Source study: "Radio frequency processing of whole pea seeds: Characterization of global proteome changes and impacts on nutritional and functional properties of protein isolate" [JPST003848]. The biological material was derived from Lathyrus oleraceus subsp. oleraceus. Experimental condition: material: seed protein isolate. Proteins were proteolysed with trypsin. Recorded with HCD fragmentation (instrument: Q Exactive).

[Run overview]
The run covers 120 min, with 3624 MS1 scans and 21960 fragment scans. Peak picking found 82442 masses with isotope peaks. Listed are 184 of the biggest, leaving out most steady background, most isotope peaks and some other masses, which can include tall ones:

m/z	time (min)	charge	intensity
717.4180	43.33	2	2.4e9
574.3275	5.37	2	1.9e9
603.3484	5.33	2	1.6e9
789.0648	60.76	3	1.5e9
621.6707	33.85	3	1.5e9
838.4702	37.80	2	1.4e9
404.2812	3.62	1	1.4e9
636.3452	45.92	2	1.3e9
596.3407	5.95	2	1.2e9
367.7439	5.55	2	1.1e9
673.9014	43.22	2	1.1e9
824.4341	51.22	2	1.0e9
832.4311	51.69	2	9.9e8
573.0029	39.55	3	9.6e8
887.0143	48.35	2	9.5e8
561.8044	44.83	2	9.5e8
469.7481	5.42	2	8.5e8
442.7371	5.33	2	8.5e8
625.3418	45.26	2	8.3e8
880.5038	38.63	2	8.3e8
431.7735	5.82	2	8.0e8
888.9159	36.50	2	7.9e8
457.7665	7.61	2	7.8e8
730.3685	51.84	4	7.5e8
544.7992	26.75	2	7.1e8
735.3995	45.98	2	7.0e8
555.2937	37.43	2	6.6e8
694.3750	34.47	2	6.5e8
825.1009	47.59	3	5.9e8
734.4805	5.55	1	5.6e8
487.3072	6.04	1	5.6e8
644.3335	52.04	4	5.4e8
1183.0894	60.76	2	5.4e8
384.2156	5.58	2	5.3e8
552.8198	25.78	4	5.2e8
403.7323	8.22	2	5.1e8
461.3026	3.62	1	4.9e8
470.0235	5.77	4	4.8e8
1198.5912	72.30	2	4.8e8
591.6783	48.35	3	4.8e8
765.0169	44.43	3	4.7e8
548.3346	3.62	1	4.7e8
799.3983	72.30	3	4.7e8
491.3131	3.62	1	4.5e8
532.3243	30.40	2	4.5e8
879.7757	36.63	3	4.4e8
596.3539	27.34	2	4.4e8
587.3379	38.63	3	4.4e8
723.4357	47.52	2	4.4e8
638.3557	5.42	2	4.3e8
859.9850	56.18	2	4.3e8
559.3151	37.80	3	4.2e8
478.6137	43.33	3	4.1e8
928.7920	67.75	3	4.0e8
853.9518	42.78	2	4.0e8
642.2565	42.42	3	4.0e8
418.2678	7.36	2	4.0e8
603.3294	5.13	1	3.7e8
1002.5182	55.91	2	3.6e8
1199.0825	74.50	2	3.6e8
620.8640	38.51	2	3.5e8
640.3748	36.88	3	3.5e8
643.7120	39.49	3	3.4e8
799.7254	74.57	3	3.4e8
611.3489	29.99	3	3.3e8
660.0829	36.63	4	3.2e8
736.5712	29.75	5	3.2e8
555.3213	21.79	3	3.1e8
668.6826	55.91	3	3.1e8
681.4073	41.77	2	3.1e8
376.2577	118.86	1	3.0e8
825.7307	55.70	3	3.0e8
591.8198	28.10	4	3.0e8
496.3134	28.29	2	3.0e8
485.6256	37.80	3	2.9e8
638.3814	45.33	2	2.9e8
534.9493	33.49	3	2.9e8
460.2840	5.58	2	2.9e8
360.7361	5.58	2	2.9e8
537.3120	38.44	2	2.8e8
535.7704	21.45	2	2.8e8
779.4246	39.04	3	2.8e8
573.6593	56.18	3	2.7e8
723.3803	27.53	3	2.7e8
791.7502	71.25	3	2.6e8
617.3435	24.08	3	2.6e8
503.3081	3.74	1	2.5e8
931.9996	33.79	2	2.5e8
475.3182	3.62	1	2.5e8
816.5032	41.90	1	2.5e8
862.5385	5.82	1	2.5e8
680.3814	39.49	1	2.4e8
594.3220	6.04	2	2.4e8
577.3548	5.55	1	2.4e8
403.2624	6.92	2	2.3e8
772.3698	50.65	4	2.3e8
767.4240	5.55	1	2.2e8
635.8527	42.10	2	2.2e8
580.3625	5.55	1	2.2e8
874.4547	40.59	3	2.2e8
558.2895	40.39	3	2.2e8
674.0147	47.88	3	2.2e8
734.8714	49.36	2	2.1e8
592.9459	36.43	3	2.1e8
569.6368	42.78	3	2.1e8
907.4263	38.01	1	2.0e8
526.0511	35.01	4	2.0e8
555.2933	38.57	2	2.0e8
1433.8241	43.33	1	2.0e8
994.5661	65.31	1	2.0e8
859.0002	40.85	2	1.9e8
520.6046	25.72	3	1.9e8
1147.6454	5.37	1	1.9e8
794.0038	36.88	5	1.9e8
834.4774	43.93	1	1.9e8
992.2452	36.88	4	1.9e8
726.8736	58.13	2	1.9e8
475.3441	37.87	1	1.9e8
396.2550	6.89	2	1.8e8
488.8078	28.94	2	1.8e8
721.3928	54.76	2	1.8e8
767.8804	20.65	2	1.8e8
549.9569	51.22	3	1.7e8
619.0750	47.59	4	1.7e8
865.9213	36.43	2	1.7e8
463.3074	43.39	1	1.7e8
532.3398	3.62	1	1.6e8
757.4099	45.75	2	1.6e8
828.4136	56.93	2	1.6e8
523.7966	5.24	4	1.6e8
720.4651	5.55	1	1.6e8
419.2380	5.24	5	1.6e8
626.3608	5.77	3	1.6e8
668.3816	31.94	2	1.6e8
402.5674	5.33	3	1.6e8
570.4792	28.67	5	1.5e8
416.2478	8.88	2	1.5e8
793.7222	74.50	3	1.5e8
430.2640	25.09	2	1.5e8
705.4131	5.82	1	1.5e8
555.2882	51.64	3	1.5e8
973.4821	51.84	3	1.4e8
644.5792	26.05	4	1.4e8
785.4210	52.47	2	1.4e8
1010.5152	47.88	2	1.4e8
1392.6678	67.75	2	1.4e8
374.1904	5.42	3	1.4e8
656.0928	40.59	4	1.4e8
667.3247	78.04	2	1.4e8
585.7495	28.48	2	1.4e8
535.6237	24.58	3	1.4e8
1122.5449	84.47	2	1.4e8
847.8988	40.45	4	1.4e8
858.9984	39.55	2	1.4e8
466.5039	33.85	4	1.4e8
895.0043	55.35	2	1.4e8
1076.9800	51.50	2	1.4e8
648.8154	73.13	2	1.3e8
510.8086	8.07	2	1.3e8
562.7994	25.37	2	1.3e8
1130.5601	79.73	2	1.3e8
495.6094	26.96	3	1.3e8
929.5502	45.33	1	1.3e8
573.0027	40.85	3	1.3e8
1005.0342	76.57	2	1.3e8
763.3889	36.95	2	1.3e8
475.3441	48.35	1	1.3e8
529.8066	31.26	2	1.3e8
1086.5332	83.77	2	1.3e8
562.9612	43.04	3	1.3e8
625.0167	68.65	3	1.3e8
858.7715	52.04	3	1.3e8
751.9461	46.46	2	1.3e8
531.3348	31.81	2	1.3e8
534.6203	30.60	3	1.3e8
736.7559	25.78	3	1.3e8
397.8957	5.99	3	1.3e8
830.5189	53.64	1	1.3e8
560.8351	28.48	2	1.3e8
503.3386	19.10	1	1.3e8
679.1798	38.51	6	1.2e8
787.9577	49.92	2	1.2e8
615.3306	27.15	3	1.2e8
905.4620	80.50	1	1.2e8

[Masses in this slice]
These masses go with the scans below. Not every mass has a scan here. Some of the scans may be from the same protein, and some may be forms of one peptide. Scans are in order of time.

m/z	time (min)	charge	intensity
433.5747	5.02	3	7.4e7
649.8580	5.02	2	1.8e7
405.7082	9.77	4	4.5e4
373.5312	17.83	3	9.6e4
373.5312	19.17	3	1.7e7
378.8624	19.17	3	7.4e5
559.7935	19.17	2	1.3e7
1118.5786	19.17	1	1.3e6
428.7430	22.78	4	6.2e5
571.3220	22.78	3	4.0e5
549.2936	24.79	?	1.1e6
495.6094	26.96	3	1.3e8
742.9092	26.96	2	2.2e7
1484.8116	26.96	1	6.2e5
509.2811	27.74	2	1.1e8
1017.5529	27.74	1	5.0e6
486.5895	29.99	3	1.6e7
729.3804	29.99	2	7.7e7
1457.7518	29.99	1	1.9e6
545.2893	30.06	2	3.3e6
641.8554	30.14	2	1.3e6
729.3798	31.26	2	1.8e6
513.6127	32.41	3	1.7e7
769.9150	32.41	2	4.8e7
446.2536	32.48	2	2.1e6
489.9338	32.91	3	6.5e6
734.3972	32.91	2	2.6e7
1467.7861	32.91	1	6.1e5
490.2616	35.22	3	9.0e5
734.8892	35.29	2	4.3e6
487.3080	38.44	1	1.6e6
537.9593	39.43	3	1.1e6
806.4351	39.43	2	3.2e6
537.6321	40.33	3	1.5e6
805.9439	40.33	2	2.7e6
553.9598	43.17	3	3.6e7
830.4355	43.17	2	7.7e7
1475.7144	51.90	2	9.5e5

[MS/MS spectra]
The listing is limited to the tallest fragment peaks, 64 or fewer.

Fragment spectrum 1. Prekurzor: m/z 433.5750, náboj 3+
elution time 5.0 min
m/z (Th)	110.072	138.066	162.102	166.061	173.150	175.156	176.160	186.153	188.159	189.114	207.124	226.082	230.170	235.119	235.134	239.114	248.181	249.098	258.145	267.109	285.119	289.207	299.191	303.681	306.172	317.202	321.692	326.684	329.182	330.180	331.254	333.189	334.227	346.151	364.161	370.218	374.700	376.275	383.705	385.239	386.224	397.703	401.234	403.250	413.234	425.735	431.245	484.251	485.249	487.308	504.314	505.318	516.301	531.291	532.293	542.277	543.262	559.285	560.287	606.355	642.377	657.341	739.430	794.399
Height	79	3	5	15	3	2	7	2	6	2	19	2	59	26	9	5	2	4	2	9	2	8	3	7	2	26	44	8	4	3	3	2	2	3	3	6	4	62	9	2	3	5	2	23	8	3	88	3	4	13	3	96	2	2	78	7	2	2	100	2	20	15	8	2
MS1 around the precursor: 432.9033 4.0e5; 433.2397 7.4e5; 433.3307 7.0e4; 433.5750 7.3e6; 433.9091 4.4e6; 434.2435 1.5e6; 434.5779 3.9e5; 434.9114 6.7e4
Ranked matches:
1. (+229.16)-SNEPHEK(+229.16) (confidence 99%)
From: Late embryogenesis abundant protein ECP63-like domain-containing protein (KIW84_031478, A0A9D4XRX4)
Annotation: 376.275 is y1+, 505.318 is y2+, 642.377 is y3+, 321.692 is y3++, 739.430 is y4+, 370.218 is y4++, 317.202 is b1+, 431.245 is b2+, 560.287 is b3+, 657.341 is b4+, 794.399 is b5+, 397.703 is b5++, 487.308 is y2-H2O+, 425.735 is y5-H2O++, 413.234 is b2-H2O+, 542.277 is b3-H2O+, 543.262 is b3-NH3+, 289.207 is a1+, 403.250 is a2+, 532.293 is a3+, 207.124 is internal PH-CO, 235.119 is internal PH, 239.114 is internal HE-CO, 249.098 is internal HE-H2O, 267.109 is internal HE, 346.151 is internal EPH-H2O, 364.161 is internal EPH, 110.072 is Imm-H, 230.170 is whole tag

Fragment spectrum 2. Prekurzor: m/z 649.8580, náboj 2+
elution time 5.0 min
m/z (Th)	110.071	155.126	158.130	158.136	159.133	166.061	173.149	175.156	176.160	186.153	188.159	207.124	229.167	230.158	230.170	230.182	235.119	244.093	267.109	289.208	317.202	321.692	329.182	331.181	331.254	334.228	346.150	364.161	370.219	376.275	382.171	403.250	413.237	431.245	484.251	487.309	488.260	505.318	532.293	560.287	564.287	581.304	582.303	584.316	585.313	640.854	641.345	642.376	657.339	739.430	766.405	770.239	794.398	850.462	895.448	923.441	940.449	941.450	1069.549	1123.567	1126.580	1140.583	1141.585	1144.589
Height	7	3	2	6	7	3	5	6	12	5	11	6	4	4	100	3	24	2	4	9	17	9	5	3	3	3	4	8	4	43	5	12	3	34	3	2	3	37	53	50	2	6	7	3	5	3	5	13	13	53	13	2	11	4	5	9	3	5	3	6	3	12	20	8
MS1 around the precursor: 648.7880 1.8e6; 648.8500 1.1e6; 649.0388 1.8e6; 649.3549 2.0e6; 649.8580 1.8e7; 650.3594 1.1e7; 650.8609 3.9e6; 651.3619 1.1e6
Same neutral mass as scan 1, at another charge and at about the same time. The peaks in common include that scan's b3+, b4+, b5+, y1+, y2+, y3+, y4+ and y4++.
Ranked matches:
1. (+229.16)-SNEPHEK(+229.16) (confidence 99%)
From: Late embryogenesis abundant protein ECP63-like domain-containing protein (KIW84_031478, A0A9D4XRX4)
Annotation: 376.275 is y1+, 505.318 is y2+, 642.376 is y3+, 739.430 is y4+, 370.219 is y4++, 317.202 is b1+, 431.245 is b2+, 560.287 is b3+, 657.339 is b4+, 794.398 is b5+, 923.441 is b6+, 487.309 is y2-H2O+, 850.462 is y5-H2O+, 413.237 is b2-H2O+, 289.208 is a1+, 403.250 is a2+, 532.293 is a3+, 766.405 is a5+, 895.448 is a6+, 640.854 is prec-H2O++, 641.345 is prec-NH3++, 207.124 is internal PH-CO, 235.119 is internal PH, 244.093 is internal NE, 267.109 is internal HE, 346.150 is internal EPH-H2O, 364.161 is internal EPH, 110.071 is Imm-H, 230.170 is whole tag

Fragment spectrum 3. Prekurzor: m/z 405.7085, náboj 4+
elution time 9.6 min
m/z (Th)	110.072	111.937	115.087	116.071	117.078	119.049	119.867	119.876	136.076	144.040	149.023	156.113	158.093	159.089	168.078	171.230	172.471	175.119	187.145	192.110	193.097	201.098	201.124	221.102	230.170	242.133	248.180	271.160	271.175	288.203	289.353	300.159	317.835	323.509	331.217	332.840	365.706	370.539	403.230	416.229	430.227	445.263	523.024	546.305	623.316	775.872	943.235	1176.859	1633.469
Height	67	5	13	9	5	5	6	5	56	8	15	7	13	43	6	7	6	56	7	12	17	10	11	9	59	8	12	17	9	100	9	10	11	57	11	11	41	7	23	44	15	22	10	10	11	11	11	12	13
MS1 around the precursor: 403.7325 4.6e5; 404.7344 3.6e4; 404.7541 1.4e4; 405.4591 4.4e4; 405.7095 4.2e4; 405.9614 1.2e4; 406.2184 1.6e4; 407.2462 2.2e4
Ranked matches:
1. (+229.16)-TNEREHGYDLR at M+1 (confidence 99%)
From: Late embryogenesis abundant protein ECP63-like domain-containing protein (KIW84_031478, A0A9D4XRX4)
Annotation: 175.119 is y1+, 288.203 is y2+, 403.230 is y3+, 623.316 is y5+, 331.217 is b1+, 445.263 is b2+, 365.706 is b4++, 430.227 is b5++, 332.840 is b6+++, 158.093 is y1-NH3+, 271.175 is y2-NH3+, 546.305 is a3+, 110.072 is Imm-H, 136.076 is Imm-Y, 230.170 is whole tag

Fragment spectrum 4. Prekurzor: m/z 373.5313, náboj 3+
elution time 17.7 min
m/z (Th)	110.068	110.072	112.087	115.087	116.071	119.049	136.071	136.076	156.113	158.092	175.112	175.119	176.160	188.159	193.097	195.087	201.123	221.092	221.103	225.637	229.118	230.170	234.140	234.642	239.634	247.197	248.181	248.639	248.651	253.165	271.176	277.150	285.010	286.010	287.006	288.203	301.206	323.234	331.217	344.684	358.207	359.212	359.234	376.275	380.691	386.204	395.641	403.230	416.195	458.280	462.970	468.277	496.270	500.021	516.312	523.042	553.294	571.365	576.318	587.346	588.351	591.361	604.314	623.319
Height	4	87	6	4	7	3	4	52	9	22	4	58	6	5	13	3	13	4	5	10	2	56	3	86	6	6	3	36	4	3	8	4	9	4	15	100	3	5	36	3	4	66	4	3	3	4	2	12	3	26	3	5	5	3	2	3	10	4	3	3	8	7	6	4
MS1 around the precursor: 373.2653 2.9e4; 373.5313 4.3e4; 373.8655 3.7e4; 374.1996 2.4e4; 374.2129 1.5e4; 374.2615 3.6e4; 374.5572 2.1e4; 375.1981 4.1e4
Ranked matches:
1. (+229.16)-EHGYDLR (confidence 98%)
From: Late embryogenesis abundant protein ECP63-like domain-containing protein (KIW84_031478, A0A9D4XRX4)
Annotation: 175.119 is y1+, 288.203 is y2+, 403.230 is y3+, 623.319 is y5+, 380.691 is y6++, 359.212 is b1+, 496.270 is b2+, 248.639 is b2++, 553.294 is b3+, 277.150 is b3++, 416.195 is b5++, 158.092 is y1-NH3+, 271.176 is y2-NH3+, 386.204 is y3-NH3+, 239.634 is b2-H2O++, 331.217 is a1+, 468.277 is a2+, 193.097 is internal GY-CO, 195.087 is internal HG, 201.123 is internal DL-CO, 221.092 is internal GY, 229.118 is internal DL, 110.072 is Imm-H, 112.087 is Imm-R-NH3, 136.076 is Imm-Y, 230.170 is whole tag

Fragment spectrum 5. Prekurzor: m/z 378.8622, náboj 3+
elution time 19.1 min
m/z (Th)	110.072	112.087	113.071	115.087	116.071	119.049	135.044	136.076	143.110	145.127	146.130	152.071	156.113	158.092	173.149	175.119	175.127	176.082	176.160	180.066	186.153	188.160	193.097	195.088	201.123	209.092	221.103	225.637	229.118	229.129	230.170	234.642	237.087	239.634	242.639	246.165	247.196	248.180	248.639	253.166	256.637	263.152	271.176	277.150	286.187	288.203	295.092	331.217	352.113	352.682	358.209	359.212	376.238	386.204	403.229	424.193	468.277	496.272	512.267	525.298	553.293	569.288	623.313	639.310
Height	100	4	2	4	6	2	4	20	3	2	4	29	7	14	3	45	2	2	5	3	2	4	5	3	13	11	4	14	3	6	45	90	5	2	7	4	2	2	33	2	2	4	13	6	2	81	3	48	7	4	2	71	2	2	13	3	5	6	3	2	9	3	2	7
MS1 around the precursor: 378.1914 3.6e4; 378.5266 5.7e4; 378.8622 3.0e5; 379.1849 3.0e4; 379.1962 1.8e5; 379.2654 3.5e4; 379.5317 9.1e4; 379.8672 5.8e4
Ranked matches: no reliable match

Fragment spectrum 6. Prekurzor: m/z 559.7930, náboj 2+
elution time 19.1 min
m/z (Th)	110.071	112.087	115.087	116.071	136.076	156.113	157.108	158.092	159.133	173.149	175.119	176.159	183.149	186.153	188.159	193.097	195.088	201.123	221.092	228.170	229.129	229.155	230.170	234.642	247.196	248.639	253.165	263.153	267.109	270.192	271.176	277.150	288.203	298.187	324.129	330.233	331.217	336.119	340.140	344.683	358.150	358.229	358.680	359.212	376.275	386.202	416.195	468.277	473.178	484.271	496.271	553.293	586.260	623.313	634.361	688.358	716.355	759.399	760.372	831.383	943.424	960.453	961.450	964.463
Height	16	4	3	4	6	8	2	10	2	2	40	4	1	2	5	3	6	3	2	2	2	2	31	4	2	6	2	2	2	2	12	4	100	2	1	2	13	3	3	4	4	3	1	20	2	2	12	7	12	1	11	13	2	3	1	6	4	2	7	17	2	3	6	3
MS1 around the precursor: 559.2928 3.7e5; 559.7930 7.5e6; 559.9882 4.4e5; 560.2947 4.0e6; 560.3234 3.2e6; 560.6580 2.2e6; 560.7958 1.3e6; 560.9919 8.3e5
The same neutral mass as scan 4, at another charge. The peaks in common include that scan's b1+, b2+, b3+, b5++, y1+, y2+ and y5+.
Ranked matches:
1. (+229.16)-EHGYDLR (confidence 99%)
From: Late embryogenesis abundant protein ECP63-like domain-containing protein (KIW84_031478, A0A9D4XRX4)
Annotation: 175.119 is y1+, 288.203 is y2+, 623.313 is y5+, 760.372 is y6+, 359.212 is b1+, 496.271 is b2+, 553.293 is b3+, 716.355 is b4+, 358.680 is b4++, 831.383 is b5+, 416.195 is b5++, 157.108 is y1-H2O+, 158.092 is y1-NH3+, 270.192 is y2-H2O+, 271.176 is y2-NH3+, 386.202 is y3-NH3+, 331.217 is a1+, 468.277 is a2+, 688.358 is a4+, 193.097 is internal GY-CO, 195.088 is internal HG, 221.092 is internal GY, 336.119 is internal GYD, 358.150 is internal HGY, 473.178 is internal HGYD, 110.071 is Imm-H, 112.087 is Imm-R-NH3, 136.076 is Imm-Y, 230.170 is whole tag

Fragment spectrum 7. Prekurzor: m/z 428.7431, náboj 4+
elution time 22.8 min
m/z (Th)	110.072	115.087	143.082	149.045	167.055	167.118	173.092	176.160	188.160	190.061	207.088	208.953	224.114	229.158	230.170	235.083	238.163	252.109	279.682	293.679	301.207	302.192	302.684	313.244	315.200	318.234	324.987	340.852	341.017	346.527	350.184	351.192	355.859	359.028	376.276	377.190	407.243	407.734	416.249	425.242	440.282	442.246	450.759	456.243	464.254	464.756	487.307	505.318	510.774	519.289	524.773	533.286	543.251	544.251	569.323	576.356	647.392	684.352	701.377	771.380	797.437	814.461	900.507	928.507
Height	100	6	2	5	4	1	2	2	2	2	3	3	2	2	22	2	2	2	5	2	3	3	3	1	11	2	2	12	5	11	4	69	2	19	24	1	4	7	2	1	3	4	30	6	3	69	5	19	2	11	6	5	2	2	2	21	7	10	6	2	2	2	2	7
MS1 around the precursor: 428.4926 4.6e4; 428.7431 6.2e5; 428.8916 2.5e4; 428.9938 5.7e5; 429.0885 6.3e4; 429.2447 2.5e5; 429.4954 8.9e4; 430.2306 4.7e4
Ranked matches:
1. (+229.16)-AREDINHAAEK(+229.16) (confidence 99%)
From: Late embryogenesis abundant protein ECP63-like domain-containing protein (KIW84_031478, A0A9D4XRX4)
Annotation: 376.276 is y1+, 505.318 is y2+, 576.356 is y3+, 647.392 is y4+, 301.207 is b1+, 229.158 is b2++, 293.679 is b3++, 701.377 is b4+, 351.192 is b4++, 814.461 is b5+, 407.734 is b5++, 928.507 is b6+, 464.756 is b6++, 533.286 is b7++, 355.859 is b7+++, 487.307 is y2-H2O+, 440.282 is b2-NH3+, 569.323 is b3-NH3+, 684.352 is b4-NH3+, 797.437 is b5-NH3+, 456.243 is b6-NH3++, 524.773 is b7-NH3++, 900.507 is a6+, 115.087 is internal AA-CO, 143.082 is internal AA, 224.114 is internal NH-CO, 252.109 is internal NH, 110.072 is Imm-H, 230.170 is whole tag

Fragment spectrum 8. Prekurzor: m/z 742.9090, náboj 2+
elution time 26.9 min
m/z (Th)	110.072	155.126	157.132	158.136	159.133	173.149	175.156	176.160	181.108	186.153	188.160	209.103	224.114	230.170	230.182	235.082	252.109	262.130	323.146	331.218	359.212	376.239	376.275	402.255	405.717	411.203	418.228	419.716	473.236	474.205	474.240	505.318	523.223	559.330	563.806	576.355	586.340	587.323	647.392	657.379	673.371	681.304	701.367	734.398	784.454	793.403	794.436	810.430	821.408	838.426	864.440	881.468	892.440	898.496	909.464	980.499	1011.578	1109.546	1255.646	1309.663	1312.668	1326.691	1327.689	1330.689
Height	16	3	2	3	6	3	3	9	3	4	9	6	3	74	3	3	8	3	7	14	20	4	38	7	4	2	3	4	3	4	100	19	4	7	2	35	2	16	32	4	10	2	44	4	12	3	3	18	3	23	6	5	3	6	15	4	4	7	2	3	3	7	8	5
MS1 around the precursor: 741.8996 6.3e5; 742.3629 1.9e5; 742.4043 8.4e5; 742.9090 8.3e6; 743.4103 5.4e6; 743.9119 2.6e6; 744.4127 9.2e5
Against scan 7, the neutral mass is about 227.14 Da lighter. The peaks in common include that scan's y1+, y2+, y3+ and y4+. Moved by the same mass, divided by the ion's charge: scan 7's b4+ to 474.240 (b2+ here), b5+ to 587.323 (b3+ here), b6+ to 701.367 (b4+ here), b7++ to 419.716 (b5++ here).
Ranked matches:
1. (+229.16)-EDINHAAEK(+229.16) (confidence 99%)
From: Late embryogenesis abundant protein ECP63-like domain-containing protein (KIW84_031478, A0A9D4XRX4)
Annotation: 376.275 is y1+, 505.318 is y2+, 576.355 is y3+, 647.392 is y4+, 784.454 is y5+, 898.496 is y6+, 1011.578 is y7+, 563.806 is y8++, 359.212 is b1+, 474.240 is b2+, 587.323 is b3+, 701.367 is b4+, 838.426 is b5+, 419.716 is b5++, 909.464 is b6+, 980.499 is b7+, 1109.546 is b8+, 881.468 is y6-NH3+, 411.203 is b5-NH3++, 892.440 is b6-NH3+, 331.218 is a1+, 559.330 is a3+, 673.371 is a4+, 810.430 is a5+, 734.398 is prec-NH3++, 181.108 is internal HA-CO, 209.103 is internal HA, 224.114 is internal NH-CO, 252.109 is internal NH, 323.146 is internal NHA, 110.072 is Imm-H, 230.170 is whole tag

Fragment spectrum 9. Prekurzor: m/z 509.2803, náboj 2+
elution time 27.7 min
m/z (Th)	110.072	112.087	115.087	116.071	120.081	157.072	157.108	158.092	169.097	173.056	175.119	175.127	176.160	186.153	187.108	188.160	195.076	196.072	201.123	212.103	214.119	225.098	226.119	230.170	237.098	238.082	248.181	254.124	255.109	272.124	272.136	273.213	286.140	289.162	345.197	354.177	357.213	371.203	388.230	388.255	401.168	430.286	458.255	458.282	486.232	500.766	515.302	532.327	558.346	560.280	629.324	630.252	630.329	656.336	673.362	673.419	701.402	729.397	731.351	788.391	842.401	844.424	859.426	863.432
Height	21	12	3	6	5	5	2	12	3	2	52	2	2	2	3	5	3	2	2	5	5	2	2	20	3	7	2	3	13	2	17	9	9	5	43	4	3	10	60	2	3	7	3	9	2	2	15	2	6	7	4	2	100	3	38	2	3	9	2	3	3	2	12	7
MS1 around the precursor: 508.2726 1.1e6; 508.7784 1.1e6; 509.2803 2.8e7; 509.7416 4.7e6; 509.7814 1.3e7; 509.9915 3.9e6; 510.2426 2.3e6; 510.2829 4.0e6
Ranked matches:
1. (+229.16)-DIGDVNR (confidence 99%)
From: Late embryogenesis abundant protein ECP63-like domain-containing protein (KIW84_031478, A0A9D4XRX4)
Annotation: 175.119 is y1+, 289.162 is y2+, 388.230 is y3+, 560.280 is y5+, 673.362 is y6+, 345.197 is b1+, 458.282 is b2+, 515.302 is b3+, 630.329 is b4+, 729.397 is b5+, 157.108 is y1-H2O+, 158.092 is y1-NH3+, 272.136 is y2-NH3+, 371.203 is y3-NH3+, 486.232 is y4-NH3+, 656.336 is y6-NH3+, 430.286 is a2+, 701.402 is a5+, 500.766 is prec-NH3++, 173.056 is internal GD, 214.119 is internal VN, 272.124 is internal GDV, 286.140 is internal IGD, 112.087 is Imm-R-NH3, 230.170 is whole tag

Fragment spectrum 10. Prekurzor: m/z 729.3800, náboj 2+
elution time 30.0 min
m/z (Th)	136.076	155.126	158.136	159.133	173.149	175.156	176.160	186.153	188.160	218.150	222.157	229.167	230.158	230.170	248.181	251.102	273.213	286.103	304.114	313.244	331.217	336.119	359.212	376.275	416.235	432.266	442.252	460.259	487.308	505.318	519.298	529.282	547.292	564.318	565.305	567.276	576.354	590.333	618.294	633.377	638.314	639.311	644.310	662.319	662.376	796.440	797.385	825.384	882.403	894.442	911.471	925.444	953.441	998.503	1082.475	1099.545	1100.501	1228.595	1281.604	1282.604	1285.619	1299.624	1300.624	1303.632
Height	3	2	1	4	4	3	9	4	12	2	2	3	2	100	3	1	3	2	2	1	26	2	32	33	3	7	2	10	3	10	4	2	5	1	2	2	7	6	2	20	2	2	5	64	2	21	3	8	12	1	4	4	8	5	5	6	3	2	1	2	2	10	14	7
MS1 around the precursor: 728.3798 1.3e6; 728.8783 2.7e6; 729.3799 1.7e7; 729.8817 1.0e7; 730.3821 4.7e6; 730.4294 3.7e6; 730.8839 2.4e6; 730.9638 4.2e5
Ranked matches:
1. (+229.16)-ETSDYGAEK(+229.16) (confidence 99%)
From: Late embryogenesis abundant protein ECP63-like domain-containing protein (KIW84_031478, A0A9D4XRX4)
Annotation: 376.275 is y1+, 505.318 is y2+, 576.354 is y3+, 633.377 is y4+, 796.440 is y5+, 911.471 is y6+, 998.503 is y7+, 1099.545 is y8+, 359.212 is b1+, 460.259 is b2+, 547.292 is b3+, 662.319 is b4+, 825.384 is b5+, 882.403 is b6+, 953.441 is b7+, 1082.475 is b8+, 487.308 is y2-H2O+, 894.442 is y6-NH3+, 442.252 is b2-H2O+, 529.282 is b3-H2O+, 644.310 is b4-H2O+, 331.217 is a1+, 432.266 is a2+, 519.298 is a3+, 797.385 is a5+, 925.444 is a7+, 286.103 is internal TSD-H2O, 304.114 is internal TSD, 336.119 is internal DYG, 136.076 is Imm-Y, 230.170 is whole tag

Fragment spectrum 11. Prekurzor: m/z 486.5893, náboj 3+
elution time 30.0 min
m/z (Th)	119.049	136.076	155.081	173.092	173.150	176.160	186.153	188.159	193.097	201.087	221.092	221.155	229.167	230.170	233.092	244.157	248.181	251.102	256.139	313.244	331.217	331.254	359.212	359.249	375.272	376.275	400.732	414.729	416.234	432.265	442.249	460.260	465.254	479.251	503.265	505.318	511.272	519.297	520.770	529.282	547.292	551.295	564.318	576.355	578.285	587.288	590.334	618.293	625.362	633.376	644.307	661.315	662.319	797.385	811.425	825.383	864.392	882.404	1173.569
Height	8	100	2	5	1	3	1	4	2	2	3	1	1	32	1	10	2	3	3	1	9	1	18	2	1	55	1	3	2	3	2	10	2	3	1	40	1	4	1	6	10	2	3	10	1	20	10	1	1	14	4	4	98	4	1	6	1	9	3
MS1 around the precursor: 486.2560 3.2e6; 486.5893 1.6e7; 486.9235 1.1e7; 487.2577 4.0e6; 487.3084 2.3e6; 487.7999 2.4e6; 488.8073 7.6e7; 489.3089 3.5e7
Same neutral mass as scan 10, in a different charge state and at about the same time. Recurring here: scan 10's b3+, b4+, b5+, b6+, y1+, y2+, y3+ and y4+.
Ranked matches:
1. (+229.16)-ETSDYGAEK(+229.16) (confidence 99%)
From: Late embryogenesis abundant protein ECP63-like domain-containing protein (KIW84_031478, A0A9D4XRX4)
Annotation: 376.275 is y1+, 505.318 is y2+, 576.355 is y3+, 633.376 is y4+, 359.212 is b1+, 460.260 is b2+, 547.292 is b3+, 662.319 is b4+, 825.383 is b5+, 882.404 is b6+, 359.249 is y1-NH3+, 244.157 is y2-H2O++, 442.249 is b2-H2O+, 529.282 is b3-H2O+, 644.307 is b4-H2O+, 864.392 is b6-H2O+, 331.217 is a1+, 432.265 is a2+, 519.297 is a3+, 797.385 is a5+, 173.092 is internal AE-CO, 193.097 is internal YG-CO, 201.087 is internal AE, 221.092 is internal YG, 136.076 is Imm-Y, 230.170 is whole tag

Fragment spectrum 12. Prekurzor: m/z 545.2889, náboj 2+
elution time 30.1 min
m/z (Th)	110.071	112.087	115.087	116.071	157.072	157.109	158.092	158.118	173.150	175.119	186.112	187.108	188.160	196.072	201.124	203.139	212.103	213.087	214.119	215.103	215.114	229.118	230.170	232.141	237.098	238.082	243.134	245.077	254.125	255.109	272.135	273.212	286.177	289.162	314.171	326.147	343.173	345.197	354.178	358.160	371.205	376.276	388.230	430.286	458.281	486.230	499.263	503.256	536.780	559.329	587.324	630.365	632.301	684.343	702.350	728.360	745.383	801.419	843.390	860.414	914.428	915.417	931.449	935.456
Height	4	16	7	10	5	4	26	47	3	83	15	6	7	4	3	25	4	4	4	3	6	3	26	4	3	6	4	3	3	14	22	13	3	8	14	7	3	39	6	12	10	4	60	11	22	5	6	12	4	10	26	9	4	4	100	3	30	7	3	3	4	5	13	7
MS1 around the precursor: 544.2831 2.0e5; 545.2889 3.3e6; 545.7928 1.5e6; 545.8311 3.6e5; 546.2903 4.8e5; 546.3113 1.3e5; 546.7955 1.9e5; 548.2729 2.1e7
Ranked matches:
1. (+229.16)-DLEDVNR (confidence 95%)
From: Late embryogenesis abundant protein ECP63-like domain-containing protein (KIW84_031478, A0A9D4XRX4)
Annotation: 175.119 is y1+, 289.162 is y2+, 388.230 is y3+, 503.256 is y4+, 632.301 is y5+, 745.383 is y6+, 345.197 is b1+, 458.281 is b2+, 587.324 is b3+, 702.350 is b4+, 801.419 is b5+, 157.109 is y1-H2O+, 158.092 is y1-NH3+, 272.135 is y2-NH3+, 371.205 is y3-NH3+, 486.230 is y4-NH3+, 728.360 is y6-NH3+, 684.343 is b4-H2O+, 430.286 is a2+, 559.329 is a3+, 536.780 is prec-NH3++, 187.108 is internal DV-CO, 214.119 is internal VN, 215.103 is internal DV, 243.134 is internal LE, 245.077 is internal ED, 358.160 is internal LED, 112.087 is Imm-R-NH3, 230.170 is whole tag

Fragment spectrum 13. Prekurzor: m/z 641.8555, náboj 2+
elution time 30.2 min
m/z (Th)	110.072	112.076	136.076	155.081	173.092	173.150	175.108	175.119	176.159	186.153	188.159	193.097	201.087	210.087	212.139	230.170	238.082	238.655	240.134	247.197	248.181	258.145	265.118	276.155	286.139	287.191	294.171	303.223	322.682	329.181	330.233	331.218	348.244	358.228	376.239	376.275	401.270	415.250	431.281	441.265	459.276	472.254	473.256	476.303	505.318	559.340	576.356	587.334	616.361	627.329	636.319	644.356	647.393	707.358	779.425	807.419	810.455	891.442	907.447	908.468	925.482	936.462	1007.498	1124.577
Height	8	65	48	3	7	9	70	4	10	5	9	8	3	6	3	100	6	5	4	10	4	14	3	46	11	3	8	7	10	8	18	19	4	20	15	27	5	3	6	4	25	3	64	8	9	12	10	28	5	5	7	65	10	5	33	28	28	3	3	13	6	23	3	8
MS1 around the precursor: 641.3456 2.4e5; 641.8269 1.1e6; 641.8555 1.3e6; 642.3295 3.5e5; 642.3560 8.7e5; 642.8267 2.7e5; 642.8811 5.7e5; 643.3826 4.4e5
Ranked matches:
1. (+229.16)-QN(+0.98)YAAEK(+229.16) (confidence 99%)
From: Late embryogenesis abundant protein ECP63-like domain-containing protein (KIW84_031478, A0A9D4XRX4)
Annotation: 376.275 is y1+, 505.318 is y2+, 576.356 is y3+, 647.393 is y4+, 810.455 is y5+, 925.482 is y6+, 358.228 is b1+, 473.256 is b2+, 636.319 is b3+, 707.358 is b4+, 330.233 is a1+, 136.076 is Imm-Y, 230.170 is whole tag

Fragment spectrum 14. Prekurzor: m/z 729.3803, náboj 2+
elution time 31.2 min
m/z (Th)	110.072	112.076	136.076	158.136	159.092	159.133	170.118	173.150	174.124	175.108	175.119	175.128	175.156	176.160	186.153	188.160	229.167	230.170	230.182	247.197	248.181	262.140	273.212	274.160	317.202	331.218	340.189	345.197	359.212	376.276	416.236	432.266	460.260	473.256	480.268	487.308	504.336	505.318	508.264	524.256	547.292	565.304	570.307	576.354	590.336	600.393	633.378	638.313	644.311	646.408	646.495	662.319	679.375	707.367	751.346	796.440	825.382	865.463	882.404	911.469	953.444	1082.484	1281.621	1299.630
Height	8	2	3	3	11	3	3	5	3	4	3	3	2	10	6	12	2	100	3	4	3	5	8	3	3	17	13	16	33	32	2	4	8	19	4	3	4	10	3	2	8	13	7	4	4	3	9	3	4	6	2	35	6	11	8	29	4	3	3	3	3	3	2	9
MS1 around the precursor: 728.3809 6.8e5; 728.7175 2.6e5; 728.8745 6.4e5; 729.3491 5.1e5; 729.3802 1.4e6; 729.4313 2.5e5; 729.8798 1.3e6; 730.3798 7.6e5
Same neutral mass as scan 11, in a different charge state. Recurring here: scan 11's b3+, b4+, b5+, b6+, y1+, y2+, y3+ and y4+.
Ranked matches:
1. (+229.16)-ETSDYGAEK(+229.16) (confidence 99%)
From: Late embryogenesis abundant protein ECP63-like domain-containing protein (KIW84_031478, A0A9D4XRX4)
Annotation: 376.276 is y1+, 505.318 is y2+, 576.354 is y3+, 633.378 is y4+, 796.440 is y5+, 911.469 is y6+, 359.212 is b1+, 460.260 is b2+, 547.292 is b3+, 662.319 is b4+, 825.382 is b5+, 882.404 is b6+, 953.444 is b7+, 1082.484 is b8+, 487.308 is y2-H2O+, 644.311 is b4-H2O+, 331.218 is a1+, 432.266 is a2+, 136.076 is Imm-Y, 230.170 is whole tag

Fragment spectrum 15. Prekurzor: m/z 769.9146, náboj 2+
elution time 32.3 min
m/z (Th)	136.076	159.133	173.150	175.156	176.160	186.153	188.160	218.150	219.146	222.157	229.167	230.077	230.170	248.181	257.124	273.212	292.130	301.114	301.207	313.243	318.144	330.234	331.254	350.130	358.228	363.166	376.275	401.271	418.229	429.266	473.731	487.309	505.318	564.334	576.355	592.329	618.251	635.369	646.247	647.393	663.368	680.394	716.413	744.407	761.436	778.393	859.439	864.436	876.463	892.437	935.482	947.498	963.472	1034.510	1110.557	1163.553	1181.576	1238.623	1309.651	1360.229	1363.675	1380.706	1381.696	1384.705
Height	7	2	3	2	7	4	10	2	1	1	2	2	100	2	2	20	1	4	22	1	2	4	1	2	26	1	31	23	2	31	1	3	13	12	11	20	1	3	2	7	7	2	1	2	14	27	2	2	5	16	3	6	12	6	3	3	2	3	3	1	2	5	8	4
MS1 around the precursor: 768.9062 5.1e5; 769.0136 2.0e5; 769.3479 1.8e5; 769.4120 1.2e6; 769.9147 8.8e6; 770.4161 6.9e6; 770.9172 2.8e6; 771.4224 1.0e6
Ranked matches:
1. (+229.16)-AGAYADNAAEK(+229.16) (confidence 99%)
From: Late embryogenesis abundant protein ECP63-like domain-containing protein (KIW84_031478, A0A9D4XRX4)
Annotation: 376.275 is y1+, 505.318 is y2+, 576.355 is y3+, 647.393 is y4+, 761.436 is y5+, 876.463 is y6+, 947.498 is y7+, 1110.557 is y8+, 1238.623 is y10+, 301.207 is b1+, 358.228 is b2+, 429.266 is b3+, 592.329 is b4+, 663.368 is b5+, 778.393 is b6+, 892.437 is b7+, 963.472 is b8+, 1034.510 is b9+, 1163.553 is b10+, 487.309 is y2-H2O+, 744.407 is y5-NH3+, 859.439 is y6-NH3+, 273.212 is a1+, 330.234 is a2+, 401.271 is a3+, 564.334 is a4+, 635.369 is a5+, 864.436 is a7+, 935.482 is a8+, 230.077 is internal DN, 257.124 is internal NAA, 292.130 is internal GAY, 301.114 is internal ADN, 363.166 is internal GAYA, 136.076 is Imm-Y, 230.170 is whole tag

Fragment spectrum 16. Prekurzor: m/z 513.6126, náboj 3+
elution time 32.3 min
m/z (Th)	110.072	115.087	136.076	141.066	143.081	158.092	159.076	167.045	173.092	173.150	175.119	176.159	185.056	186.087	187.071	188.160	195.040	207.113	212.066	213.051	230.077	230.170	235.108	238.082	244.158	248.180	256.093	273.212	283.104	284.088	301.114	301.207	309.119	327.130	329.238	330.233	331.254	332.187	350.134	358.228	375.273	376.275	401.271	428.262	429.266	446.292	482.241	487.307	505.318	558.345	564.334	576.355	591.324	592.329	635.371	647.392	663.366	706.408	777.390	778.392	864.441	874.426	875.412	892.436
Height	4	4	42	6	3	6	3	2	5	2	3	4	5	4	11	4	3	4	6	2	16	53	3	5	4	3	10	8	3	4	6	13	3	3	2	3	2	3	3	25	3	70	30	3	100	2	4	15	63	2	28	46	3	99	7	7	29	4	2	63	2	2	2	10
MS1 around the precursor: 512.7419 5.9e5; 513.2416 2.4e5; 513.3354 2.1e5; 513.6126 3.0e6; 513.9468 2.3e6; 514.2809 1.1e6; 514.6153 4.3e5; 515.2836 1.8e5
The same neutral mass as scan 15, in a different charge state and at about the same time. Shared peaks include scan 15's b4+, b5+, b6+, b7+, y1+, y2+, y3+ and y4+.
Ranked matches:
1. (+229.16)-AGAYADNAAEK(+229.16) (confidence 99%)
From: Late embryogenesis abundant protein ECP63-like domain-containing protein (KIW84_031478, A0A9D4XRX4)
Annotation: 376.275 is y1+, 505.318 is y2+, 576.355 is y3+, 647.392 is y4+, 301.207 is b1+, 358.228 is b2+, 429.266 is b3+, 592.329 is b4+, 663.366 is b5+, 778.392 is b6+, 892.436 is b7+, 487.307 is y2-H2O+, 244.158 is y2-H2O++, 558.345 is y3-H2O+, 874.426 is b7-H2O+, 875.412 is b7-NH3+, 273.212 is a1+, 330.233 is a2+, 401.271 is a3+, 564.334 is a4+, 635.371 is a5+, 864.441 is a7+, 115.087 is internal AA-CO, 143.081 is internal AA, 158.092 is internal NA-CO, 159.076 is internal AD-CO, 186.087 is internal NA, 187.071 is internal AD, 207.113 is internal AY-CO, 230.077 is internal DN, 235.108 is internal AY, 301.114 is internal ADN, 350.134 is internal YAD, 136.076 is Imm-Y, 230.170 is whole tag

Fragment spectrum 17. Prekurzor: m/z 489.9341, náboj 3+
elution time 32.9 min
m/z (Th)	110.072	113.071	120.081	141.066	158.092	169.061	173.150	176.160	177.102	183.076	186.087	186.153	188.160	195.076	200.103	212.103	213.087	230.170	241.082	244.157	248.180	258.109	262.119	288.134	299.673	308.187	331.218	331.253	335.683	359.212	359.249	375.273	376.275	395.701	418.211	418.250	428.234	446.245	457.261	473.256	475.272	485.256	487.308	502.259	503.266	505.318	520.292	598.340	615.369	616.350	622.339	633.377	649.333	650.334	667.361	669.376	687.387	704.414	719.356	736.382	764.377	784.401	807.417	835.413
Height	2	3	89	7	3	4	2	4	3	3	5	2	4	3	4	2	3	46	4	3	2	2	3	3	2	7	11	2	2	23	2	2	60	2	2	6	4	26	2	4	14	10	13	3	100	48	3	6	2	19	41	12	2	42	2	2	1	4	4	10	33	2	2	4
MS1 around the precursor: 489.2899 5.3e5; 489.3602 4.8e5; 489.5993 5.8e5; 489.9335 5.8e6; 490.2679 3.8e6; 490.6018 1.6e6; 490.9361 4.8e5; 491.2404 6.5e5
Ranked matches:
1. (+229.16)-ESGFNAQEK(+229.16) (confidence 99%)
From: Late embryogenesis abundant protein ECP63-like domain-containing protein (KIW84_031478, A0A9D4XRX4)
Annotation: 376.275 is y1+, 505.318 is y2+, 633.377 is y3+, 704.414 is y4+, 359.212 is b1+, 446.245 is b2+, 503.266 is b3+, 650.334 is b4+, 764.377 is b5+, 835.413 is b6+, 359.249 is y1-NH3+, 487.308 is y2-H2O+, 244.157 is y2-H2O++, 615.369 is y3-H2O+, 616.350 is y3-NH3+, 308.187 is y3-H2O++, 687.387 is y4-NH3+, 428.234 is b2-H2O+, 485.256 is b3-H2O+, 331.218 is a1+, 418.250 is a2+, 475.272 is a3+, 622.339 is a4+, 736.382 is a5+, 807.417 is a6+, 158.092 is internal NA-CO, 186.087 is internal NA, 200.103 is internal AQ, 258.109 is internal QE, 262.119 is internal FN, 120.081 is Imm-F, 230.170 is whole tag

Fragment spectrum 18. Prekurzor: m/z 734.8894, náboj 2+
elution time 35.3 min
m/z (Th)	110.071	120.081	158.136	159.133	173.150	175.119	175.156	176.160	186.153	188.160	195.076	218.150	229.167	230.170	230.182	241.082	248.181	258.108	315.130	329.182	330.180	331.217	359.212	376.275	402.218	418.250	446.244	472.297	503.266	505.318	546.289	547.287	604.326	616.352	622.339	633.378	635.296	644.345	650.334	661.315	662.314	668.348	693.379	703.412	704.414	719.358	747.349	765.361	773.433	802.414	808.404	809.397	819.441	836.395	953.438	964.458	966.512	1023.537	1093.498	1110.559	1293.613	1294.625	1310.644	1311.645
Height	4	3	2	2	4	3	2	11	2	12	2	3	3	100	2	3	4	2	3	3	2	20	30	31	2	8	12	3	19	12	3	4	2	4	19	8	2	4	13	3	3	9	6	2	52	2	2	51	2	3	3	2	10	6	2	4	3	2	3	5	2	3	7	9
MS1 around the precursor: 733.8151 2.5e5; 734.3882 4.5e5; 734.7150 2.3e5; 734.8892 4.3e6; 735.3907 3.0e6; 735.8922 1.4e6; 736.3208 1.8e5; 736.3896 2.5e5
Against scan 17, the neutral mass is about 0.98 Da heavier. The peaks in common include that scan's b1+, b2+, b3+, b4+, y1+, y2+, y3+ and y4+. Shifted by that mass: that scan's b5+ to 765.361, b6+ to 836.395.
Ranked matches:
1. (+229.16)-ESGFN(+0.98)AQEK(+229.16) (confidence 99%)
From: Late embryogenesis abundant protein ECP63-like domain-containing protein (KIW84_031478, A0A9D4XRX4)
Annotation: 376.275 is y1+, 505.318 is y2+, 633.378 is y3+, 704.414 is y4+, 819.441 is y5+, 966.512 is y6+, 1023.537 is y7+, 1110.559 is y8+, 359.212 is b1+, 446.244 is b2+, 503.266 is b3+, 650.334 is b4+, 765.361 is b5+, 836.395 is b6+, 964.458 is b7+, 1093.498 is b8+, 616.352 is y3-NH3+, 802.414 is y5-NH3+, 747.349 is b5-H2O+, 331.217 is a1+, 418.250 is a2+, 622.339 is a4+, 808.404 is a6+, 258.108 is internal QE, 315.130 is internal N(+0.98)AQ, 120.081 is Imm-F, 230.170 is whole tag

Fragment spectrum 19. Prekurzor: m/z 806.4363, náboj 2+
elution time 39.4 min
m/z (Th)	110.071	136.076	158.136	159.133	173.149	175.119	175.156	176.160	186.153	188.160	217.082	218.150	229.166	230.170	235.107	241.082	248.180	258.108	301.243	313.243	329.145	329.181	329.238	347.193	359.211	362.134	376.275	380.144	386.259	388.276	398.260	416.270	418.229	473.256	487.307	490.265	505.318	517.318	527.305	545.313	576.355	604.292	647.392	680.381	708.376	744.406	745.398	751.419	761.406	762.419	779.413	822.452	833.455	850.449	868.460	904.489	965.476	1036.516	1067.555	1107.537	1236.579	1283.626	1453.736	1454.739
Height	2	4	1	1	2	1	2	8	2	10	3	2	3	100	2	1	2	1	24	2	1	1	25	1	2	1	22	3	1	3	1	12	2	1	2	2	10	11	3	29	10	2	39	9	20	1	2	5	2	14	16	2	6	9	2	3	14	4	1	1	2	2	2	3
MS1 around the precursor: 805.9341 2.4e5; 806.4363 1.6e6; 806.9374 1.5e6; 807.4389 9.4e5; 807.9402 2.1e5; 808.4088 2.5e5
Ranked matches:
1. (+229.16)-VSEYAAN(+0.98)AAEK(+229.16) (confidence 99%)
From: Late embryogenesis abundant protein ECP63-like domain-containing protein (KIW84_031478, A0A9D4XRX4)
Annotation: 376.275 is y1+, 505.318 is y2+, 576.355 is y3+, 647.392 is y4+, 762.419 is y5+, 833.455 is y6+, 904.489 is y7+, 1067.555 is y8+, 1283.626 is y10+, 329.238 is b1+, 416.270 is b2+, 545.313 is b3+, 708.376 is b4+, 779.413 is b5+, 850.449 is b6+, 965.476 is b7+, 1036.516 is b8+, 487.307 is y2-H2O+, 744.406 is y5-H2O+, 745.398 is y5-NH3+, 398.260 is b2-H2O+, 527.305 is b3-H2O+, 761.406 is b5-H2O+, 301.243 is a1+, 388.276 is a2+, 517.318 is a3+, 680.381 is a4+, 751.419 is a5+, 822.452 is a6+, 217.082 is internal SE, 235.107 is internal YA, 258.108 is internal AAN(+0.98), 329.145 is internal AAN(+0.98)A, 362.134 is internal SEY-H2O, 380.144 is internal SEY, 136.076 is Imm-Y, 230.170 is whole tag

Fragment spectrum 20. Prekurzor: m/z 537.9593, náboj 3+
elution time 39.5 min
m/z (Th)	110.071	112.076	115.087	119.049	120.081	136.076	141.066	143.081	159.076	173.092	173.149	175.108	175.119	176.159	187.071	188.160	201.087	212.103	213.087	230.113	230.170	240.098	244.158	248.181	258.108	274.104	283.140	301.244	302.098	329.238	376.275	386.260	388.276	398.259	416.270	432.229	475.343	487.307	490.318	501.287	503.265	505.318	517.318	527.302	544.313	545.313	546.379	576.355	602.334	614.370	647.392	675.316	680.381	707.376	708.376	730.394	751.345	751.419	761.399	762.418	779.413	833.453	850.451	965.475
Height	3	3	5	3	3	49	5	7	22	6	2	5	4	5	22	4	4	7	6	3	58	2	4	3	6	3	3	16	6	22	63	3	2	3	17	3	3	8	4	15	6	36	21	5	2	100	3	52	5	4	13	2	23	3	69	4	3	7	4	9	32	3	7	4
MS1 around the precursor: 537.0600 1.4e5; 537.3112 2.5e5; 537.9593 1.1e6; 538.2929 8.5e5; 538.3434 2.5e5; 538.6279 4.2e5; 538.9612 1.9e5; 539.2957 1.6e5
Same neutral mass as scan 19, at another charge and at about the same time. Recurring here: scan 19's b6+, b7+, y1+, y2+, y3+, y4+, y5+ and y6+.
Ranked matches:
1. (+229.16)-VSEYAAN(+0.98)AAEK(+229.16) (confidence 99%)
From: Late embryogenesis abundant protein ECP63-like domain-containing protein (KIW84_031478, A0A9D4XRX4)
Annotation: 376.275 is y1+, 505.318 is y2+, 576.355 is y3+, 647.392 is y4+, 762.418 is y5+, 833.453 is y6+, 329.238 is b1+, 416.270 is b2+, 545.313 is b3+, 708.376 is b4+, 779.413 is b5+, 850.451 is b6+, 965.475 is b7+, 487.307 is y2-H2O+, 244.158 is y2-H2O++, 398.259 is b2-H2O+, 527.302 is b3-H2O+, 761.399 is b5-H2O+, 301.244 is a1+, 388.276 is a2+, 517.318 is a3+, 680.381 is a4+, 751.419 is a5+, 115.087 is internal AA-CO, 143.081 is internal AA, 159.076 is internal AN(+0.98)-CO, 173.092 is internal AE-CO, 187.071 is internal AN(+0.98), 201.087 is internal AE, 258.108 is internal AAN(+0.98), 136.076 is Imm-Y, 230.170 is whole tag

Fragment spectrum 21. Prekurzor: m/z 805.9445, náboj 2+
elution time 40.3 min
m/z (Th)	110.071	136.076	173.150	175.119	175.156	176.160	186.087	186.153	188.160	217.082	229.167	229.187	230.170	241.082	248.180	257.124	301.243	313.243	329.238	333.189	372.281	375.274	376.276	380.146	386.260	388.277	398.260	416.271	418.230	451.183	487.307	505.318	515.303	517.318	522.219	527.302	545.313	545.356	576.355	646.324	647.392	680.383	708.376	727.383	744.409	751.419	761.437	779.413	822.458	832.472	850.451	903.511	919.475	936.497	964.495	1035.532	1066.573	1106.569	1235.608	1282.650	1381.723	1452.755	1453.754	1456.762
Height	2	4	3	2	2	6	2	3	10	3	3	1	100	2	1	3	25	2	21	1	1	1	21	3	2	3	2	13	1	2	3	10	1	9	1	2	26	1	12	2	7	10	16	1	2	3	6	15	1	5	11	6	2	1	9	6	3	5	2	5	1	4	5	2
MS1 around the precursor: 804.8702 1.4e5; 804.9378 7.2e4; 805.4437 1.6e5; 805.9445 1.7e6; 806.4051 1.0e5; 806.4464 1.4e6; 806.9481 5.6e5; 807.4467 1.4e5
Relative to scan 20, the neutral mass is about 0.98 Da lighter. Recurring here: that scan's b3+, b4+, b5+, b6+, y1+, y2+, y3+ and y4+. Shifted by that mass: that scan's b7+ to 964.495, y5+ to 761.437, y6+ to 832.472.
Ranked matches:
1. (+229.16)-VSEYAANAAEK(+229.16) (confidence 99%)
From: Late embryogenesis abundant protein ECP63-like domain-containing protein (KIW84_031478, A0A9D4XRX4)
Annotation: 376.276 is y1+, 505.318 is y2+, 576.355 is y3+, 647.392 is y4+, 761.437 is y5+, 832.472 is y6+, 903.511 is y7+, 1066.573 is y8+, 1282.650 is y10+, 329.238 is b1+, 416.271 is b2+, 545.313 is b3+, 708.376 is b4+, 779.413 is b5+, 850.451 is b6+, 964.495 is b7+, 1035.532 is b8+, 1106.569 is b9+, 1235.608 is b10+, 487.307 is y2-H2O+, 744.409 is y5-NH3+, 398.260 is b2-H2O+, 527.302 is b3-H2O+, 301.243 is a1+, 388.277 is a2+, 517.318 is a3+, 680.383 is a4+, 751.419 is a5+, 822.458 is a6+, 936.497 is a7+, 186.087 is internal AN, 217.082 is internal SE, 257.124 is internal AAN, 380.146 is internal SEY, 451.183 is internal SEYA, 136.076 is Imm-Y, 230.170 is whole tag

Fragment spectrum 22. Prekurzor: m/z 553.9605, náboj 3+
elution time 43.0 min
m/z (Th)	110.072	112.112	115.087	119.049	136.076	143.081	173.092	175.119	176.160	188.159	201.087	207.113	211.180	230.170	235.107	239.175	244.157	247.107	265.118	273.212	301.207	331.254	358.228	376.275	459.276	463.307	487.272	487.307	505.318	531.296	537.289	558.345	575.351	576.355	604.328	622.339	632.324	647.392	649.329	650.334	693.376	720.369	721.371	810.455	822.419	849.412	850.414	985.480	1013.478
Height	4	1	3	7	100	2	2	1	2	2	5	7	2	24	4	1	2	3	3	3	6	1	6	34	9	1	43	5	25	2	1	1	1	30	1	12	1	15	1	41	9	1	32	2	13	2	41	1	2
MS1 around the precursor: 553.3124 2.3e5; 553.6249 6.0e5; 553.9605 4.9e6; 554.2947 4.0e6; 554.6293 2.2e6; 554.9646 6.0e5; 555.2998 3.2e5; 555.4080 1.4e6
Ranked matches:
1. (+229.16)-AGEYAEYAAEK(+229.16) (confidence 99%)
From: Late embryogenesis abundant protein ECP63-like domain-containing protein (KIW84_031478, A0A9D4XRX4)
Annotation: 376.275 is y1+, 505.318 is y2+, 576.355 is y3+, 647.392 is y4+, 810.455 is y5+, 301.207 is b1+, 358.228 is b2+, 487.272 is b3+, 650.334 is b4+, 721.371 is b5+, 850.414 is b6+, 1013.478 is b7+, 487.307 is y2-H2O+, 244.157 is y2-H2O++, 558.345 is y3-H2O+, 632.324 is b4-H2O+, 273.212 is a1+, 459.276 is a3+, 622.339 is a4+, 693.376 is a5+, 822.419 is a6+, 985.480 is a7+, 115.087 is internal AA-CO, 143.081 is internal AA, 173.092 is internal AE-CO, 201.087 is internal AE, 207.113 is internal YA-CO, 235.107 is internal YA, 136.076 is Imm-Y, 230.170 is whole tag

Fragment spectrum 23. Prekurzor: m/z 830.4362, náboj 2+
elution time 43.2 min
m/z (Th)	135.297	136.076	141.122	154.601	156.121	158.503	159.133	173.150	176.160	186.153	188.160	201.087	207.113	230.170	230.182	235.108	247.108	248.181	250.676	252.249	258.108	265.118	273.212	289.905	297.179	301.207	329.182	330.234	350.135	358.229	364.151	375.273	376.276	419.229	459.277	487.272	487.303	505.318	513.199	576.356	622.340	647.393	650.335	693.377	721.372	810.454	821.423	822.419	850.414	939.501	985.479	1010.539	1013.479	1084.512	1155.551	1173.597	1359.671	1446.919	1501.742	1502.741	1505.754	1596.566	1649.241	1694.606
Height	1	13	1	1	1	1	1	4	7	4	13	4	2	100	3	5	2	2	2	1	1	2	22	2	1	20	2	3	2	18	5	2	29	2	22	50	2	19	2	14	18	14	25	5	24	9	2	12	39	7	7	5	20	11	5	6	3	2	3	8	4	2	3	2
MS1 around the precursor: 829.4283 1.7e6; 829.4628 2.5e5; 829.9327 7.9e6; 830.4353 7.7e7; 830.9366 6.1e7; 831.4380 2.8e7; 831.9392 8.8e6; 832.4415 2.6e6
Same neutral mass as scan 22, at another charge and at about the same time. Recurring here: scan 22's b5+, b6+, b7+, y1+, y2+, y3+, y4+ and y5+.
Ranked matches:
1. (+229.16)-AGEYAEYAAEK(+229.16) (confidence 99%)
From: Late embryogenesis abundant protein ECP63-like domain-containing protein (KIW84_031478, A0A9D4XRX4)
Annotation: 376.276 is y1+, 505.318 is y2+, 576.356 is y3+, 647.393 is y4+, 810.454 is y5+, 939.501 is y6+, 1010.539 is y7+, 1173.597 is y8+, 1359.671 is y10+, 301.207 is b1+, 358.229 is b2+, 487.272 is b3+, 650.335 is b4+, 721.372 is b5+, 850.414 is b6+, 1013.479 is b7+, 1084.512 is b8+, 1155.551 is b9+, 487.303 is y2-H2O+, 273.212 is a1+, 330.234 is a2+, 459.277 is a3+, 622.340 is a4+, 693.377 is a5+, 822.419 is a6+, 985.479 is a7+, 821.423 is prec-H2O++, 201.087 is internal AE, 207.113 is internal YA-CO, 235.108 is internal YA, 350.135 is internal GEY, 364.151 is internal EYA, 136.076 is Imm-Y, 230.170 is whole tag

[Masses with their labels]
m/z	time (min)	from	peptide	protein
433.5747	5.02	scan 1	(+229.16)-SNEPHEK(+229.16)	Late embryogenesis abundant protein ECP63-like domain-containing protein (A0A9D4XRX4)
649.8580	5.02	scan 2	(+229.16)-SNEPHEK(+229.16)	Late embryogenesis abundant protein ECP63-like domain-containing protein (A0A9D4XRX4)
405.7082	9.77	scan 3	(+229.16)-TNEREHGYDLR at M+1	Late embryogenesis abundant protein ECP63-like domain-containing protein (A0A9D4XRX4)
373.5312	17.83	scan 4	(+229.16)-EHGYDLR	Late embryogenesis abundant protein ECP63-like domain-containing protein (A0A9D4XRX4)
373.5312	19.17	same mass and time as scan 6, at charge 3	(+229.16)-EHGYDLR	Late embryogenesis abundant protein ECP63-like domain-containing protein (A0A9D4XRX4)
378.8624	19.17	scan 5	unassigned	-
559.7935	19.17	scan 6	(+229.16)-EHGYDLR	Late embryogenesis abundant protein ECP63-like domain-containing protein (A0A9D4XRX4)
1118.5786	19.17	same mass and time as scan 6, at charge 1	(+229.16)-EHGYDLR	Late embryogenesis abundant protein ECP63-like domain-containing protein (A0A9D4XRX4)
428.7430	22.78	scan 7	(+229.16)-AREDINHAAEK(+229.16)	Late embryogenesis abundant protein ECP63-like domain-containing protein (A0A9D4XRX4)
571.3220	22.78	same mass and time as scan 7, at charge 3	(+229.16)-AREDINHAAEK(+229.16)	Late embryogenesis abundant protein ECP63-like domain-containing protein (A0A9D4XRX4)
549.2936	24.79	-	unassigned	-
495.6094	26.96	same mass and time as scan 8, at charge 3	(+229.16)-EDINHAAEK(+229.16)	Late embryogenesis abundant protein ECP63-like domain-containing protein (A0A9D4XRX4)
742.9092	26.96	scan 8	(+229.16)-EDINHAAEK(+229.16)	Late embryogenesis abundant protein ECP63-like domain-containing protein (A0A9D4XRX4)
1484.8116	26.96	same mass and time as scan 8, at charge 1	(+229.16)-EDINHAAEK(+229.16)	Late embryogenesis abundant protein ECP63-like domain-containing protein (A0A9D4XRX4)
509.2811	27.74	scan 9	(+229.16)-DIGDVNR	Late embryogenesis abundant protein ECP63-like domain-containing protein (A0A9D4XRX4)
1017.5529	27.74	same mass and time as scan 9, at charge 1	(+229.16)-DIGDVNR	Late embryogenesis abundant protein ECP63-like domain-containing protein (A0A9D4XRX4)
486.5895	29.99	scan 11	(+229.16)-ETSDYGAEK(+229.16)	Late embryogenesis abundant protein ECP63-like domain-containing protein (A0A9D4XRX4)
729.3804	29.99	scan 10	(+229.16)-ETSDYGAEK(+229.16)	Late embryogenesis abundant protein ECP63-like domain-containing protein (A0A9D4XRX4)
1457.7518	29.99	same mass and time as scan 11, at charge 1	(+229.16)-ETSDYGAEK(+229.16)	Late embryogenesis abundant protein ECP63-like domain-containing protein (A0A9D4XRX4)
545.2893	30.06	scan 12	(+229.16)-DLEDVNR	Late embryogenesis abundant protein ECP63-like domain-containing protein (A0A9D4XRX4)
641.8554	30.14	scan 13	(+229.16)-QN(+0.98)YAAEK(+229.16)	Late embryogenesis abundant protein ECP63-like domain-containing protein (A0A9D4XRX4)
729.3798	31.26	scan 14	(+229.16)-ETSDYGAEK(+229.16)	Late embryogenesis abundant protein ECP63-like domain-containing protein (A0A9D4XRX4)
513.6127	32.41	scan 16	(+229.16)-AGAYADNAAEK(+229.16)	Late embryogenesis abundant protein ECP63-like domain-containing protein (A0A9D4XRX4)
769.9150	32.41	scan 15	(+229.16)-AGAYADNAAEK(+229.16)	Late embryogenesis abundant protein ECP63-like domain-containing protein (A0A9D4XRX4)
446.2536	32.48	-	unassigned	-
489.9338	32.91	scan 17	(+229.16)-ESGFNAQEK(+229.16)	Late embryogenesis abundant protein ECP63-like domain-containing protein (A0A9D4XRX4)
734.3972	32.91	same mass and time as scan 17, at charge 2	(+229.16)-ESGFNAQEK(+229.16)	Late embryogenesis abundant protein ECP63-like domain-containing protein (A0A9D4XRX4)
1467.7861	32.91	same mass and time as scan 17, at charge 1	(+229.16)-ESGFNAQEK(+229.16)	Late embryogenesis abundant protein ECP63-like domain-containing protein (A0A9D4XRX4)
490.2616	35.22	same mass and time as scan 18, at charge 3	(+229.16)-ESGFN(+0.98)AQEK(+229.16)	Late embryogenesis abundant protein ECP63-like domain-containing protein (A0A9D4XRX4)
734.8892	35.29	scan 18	(+229.16)-ESGFN(+0.98)AQEK(+229.16)	Late embryogenesis abundant protein ECP63-like domain-containing protein (A0A9D4XRX4)
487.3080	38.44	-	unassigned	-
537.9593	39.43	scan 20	(+229.16)-VSEYAAN(+0.98)AAEK(+229.16)	Late embryogenesis abundant protein ECP63-like domain-containing protein (A0A9D4XRX4)
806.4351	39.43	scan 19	(+229.16)-VSEYAAN(+0.98)AAEK(+229.16)	Late embryogenesis abundant protein ECP63-like domain-containing protein (A0A9D4XRX4)
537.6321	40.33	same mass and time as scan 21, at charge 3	(+229.16)-VSEYAANAAEK(+229.16)	Late embryogenesis abundant protein ECP63-like domain-containing protein (A0A9D4XRX4)
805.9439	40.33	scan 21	(+229.16)-VSEYAANAAEK(+229.16)	Late embryogenesis abundant protein ECP63-like domain-containing protein (A0A9D4XRX4)
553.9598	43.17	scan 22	(+229.16)-AGEYAEYAAEK(+229.16)	Late embryogenesis abundant protein ECP63-like domain-containing protein (A0A9D4XRX4)
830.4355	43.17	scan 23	(+229.16)-AGEYAEYAAEK(+229.16)	Late embryogenesis abundant protein ECP63-like domain-containing protein (A0A9D4XRX4)
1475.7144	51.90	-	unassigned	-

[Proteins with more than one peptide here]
- Scans 1, 2, 3, 4, 6, 7, 8, 9, 10, 11, 12, 13, 14, 15, 16, 17, 18, 19, 20, 21, 22 and 23: 13 peptides of Late embryogenesis abundant protein ECP63-like domain-containing protein (KIW84_031478, A0A9D4XRX4). These scans cover residues 22-39, 59-65, 68-76, 96-102, 105-113, 146-156, 209-219, 230-240, 251-257 and 275-285 of its 426 residues.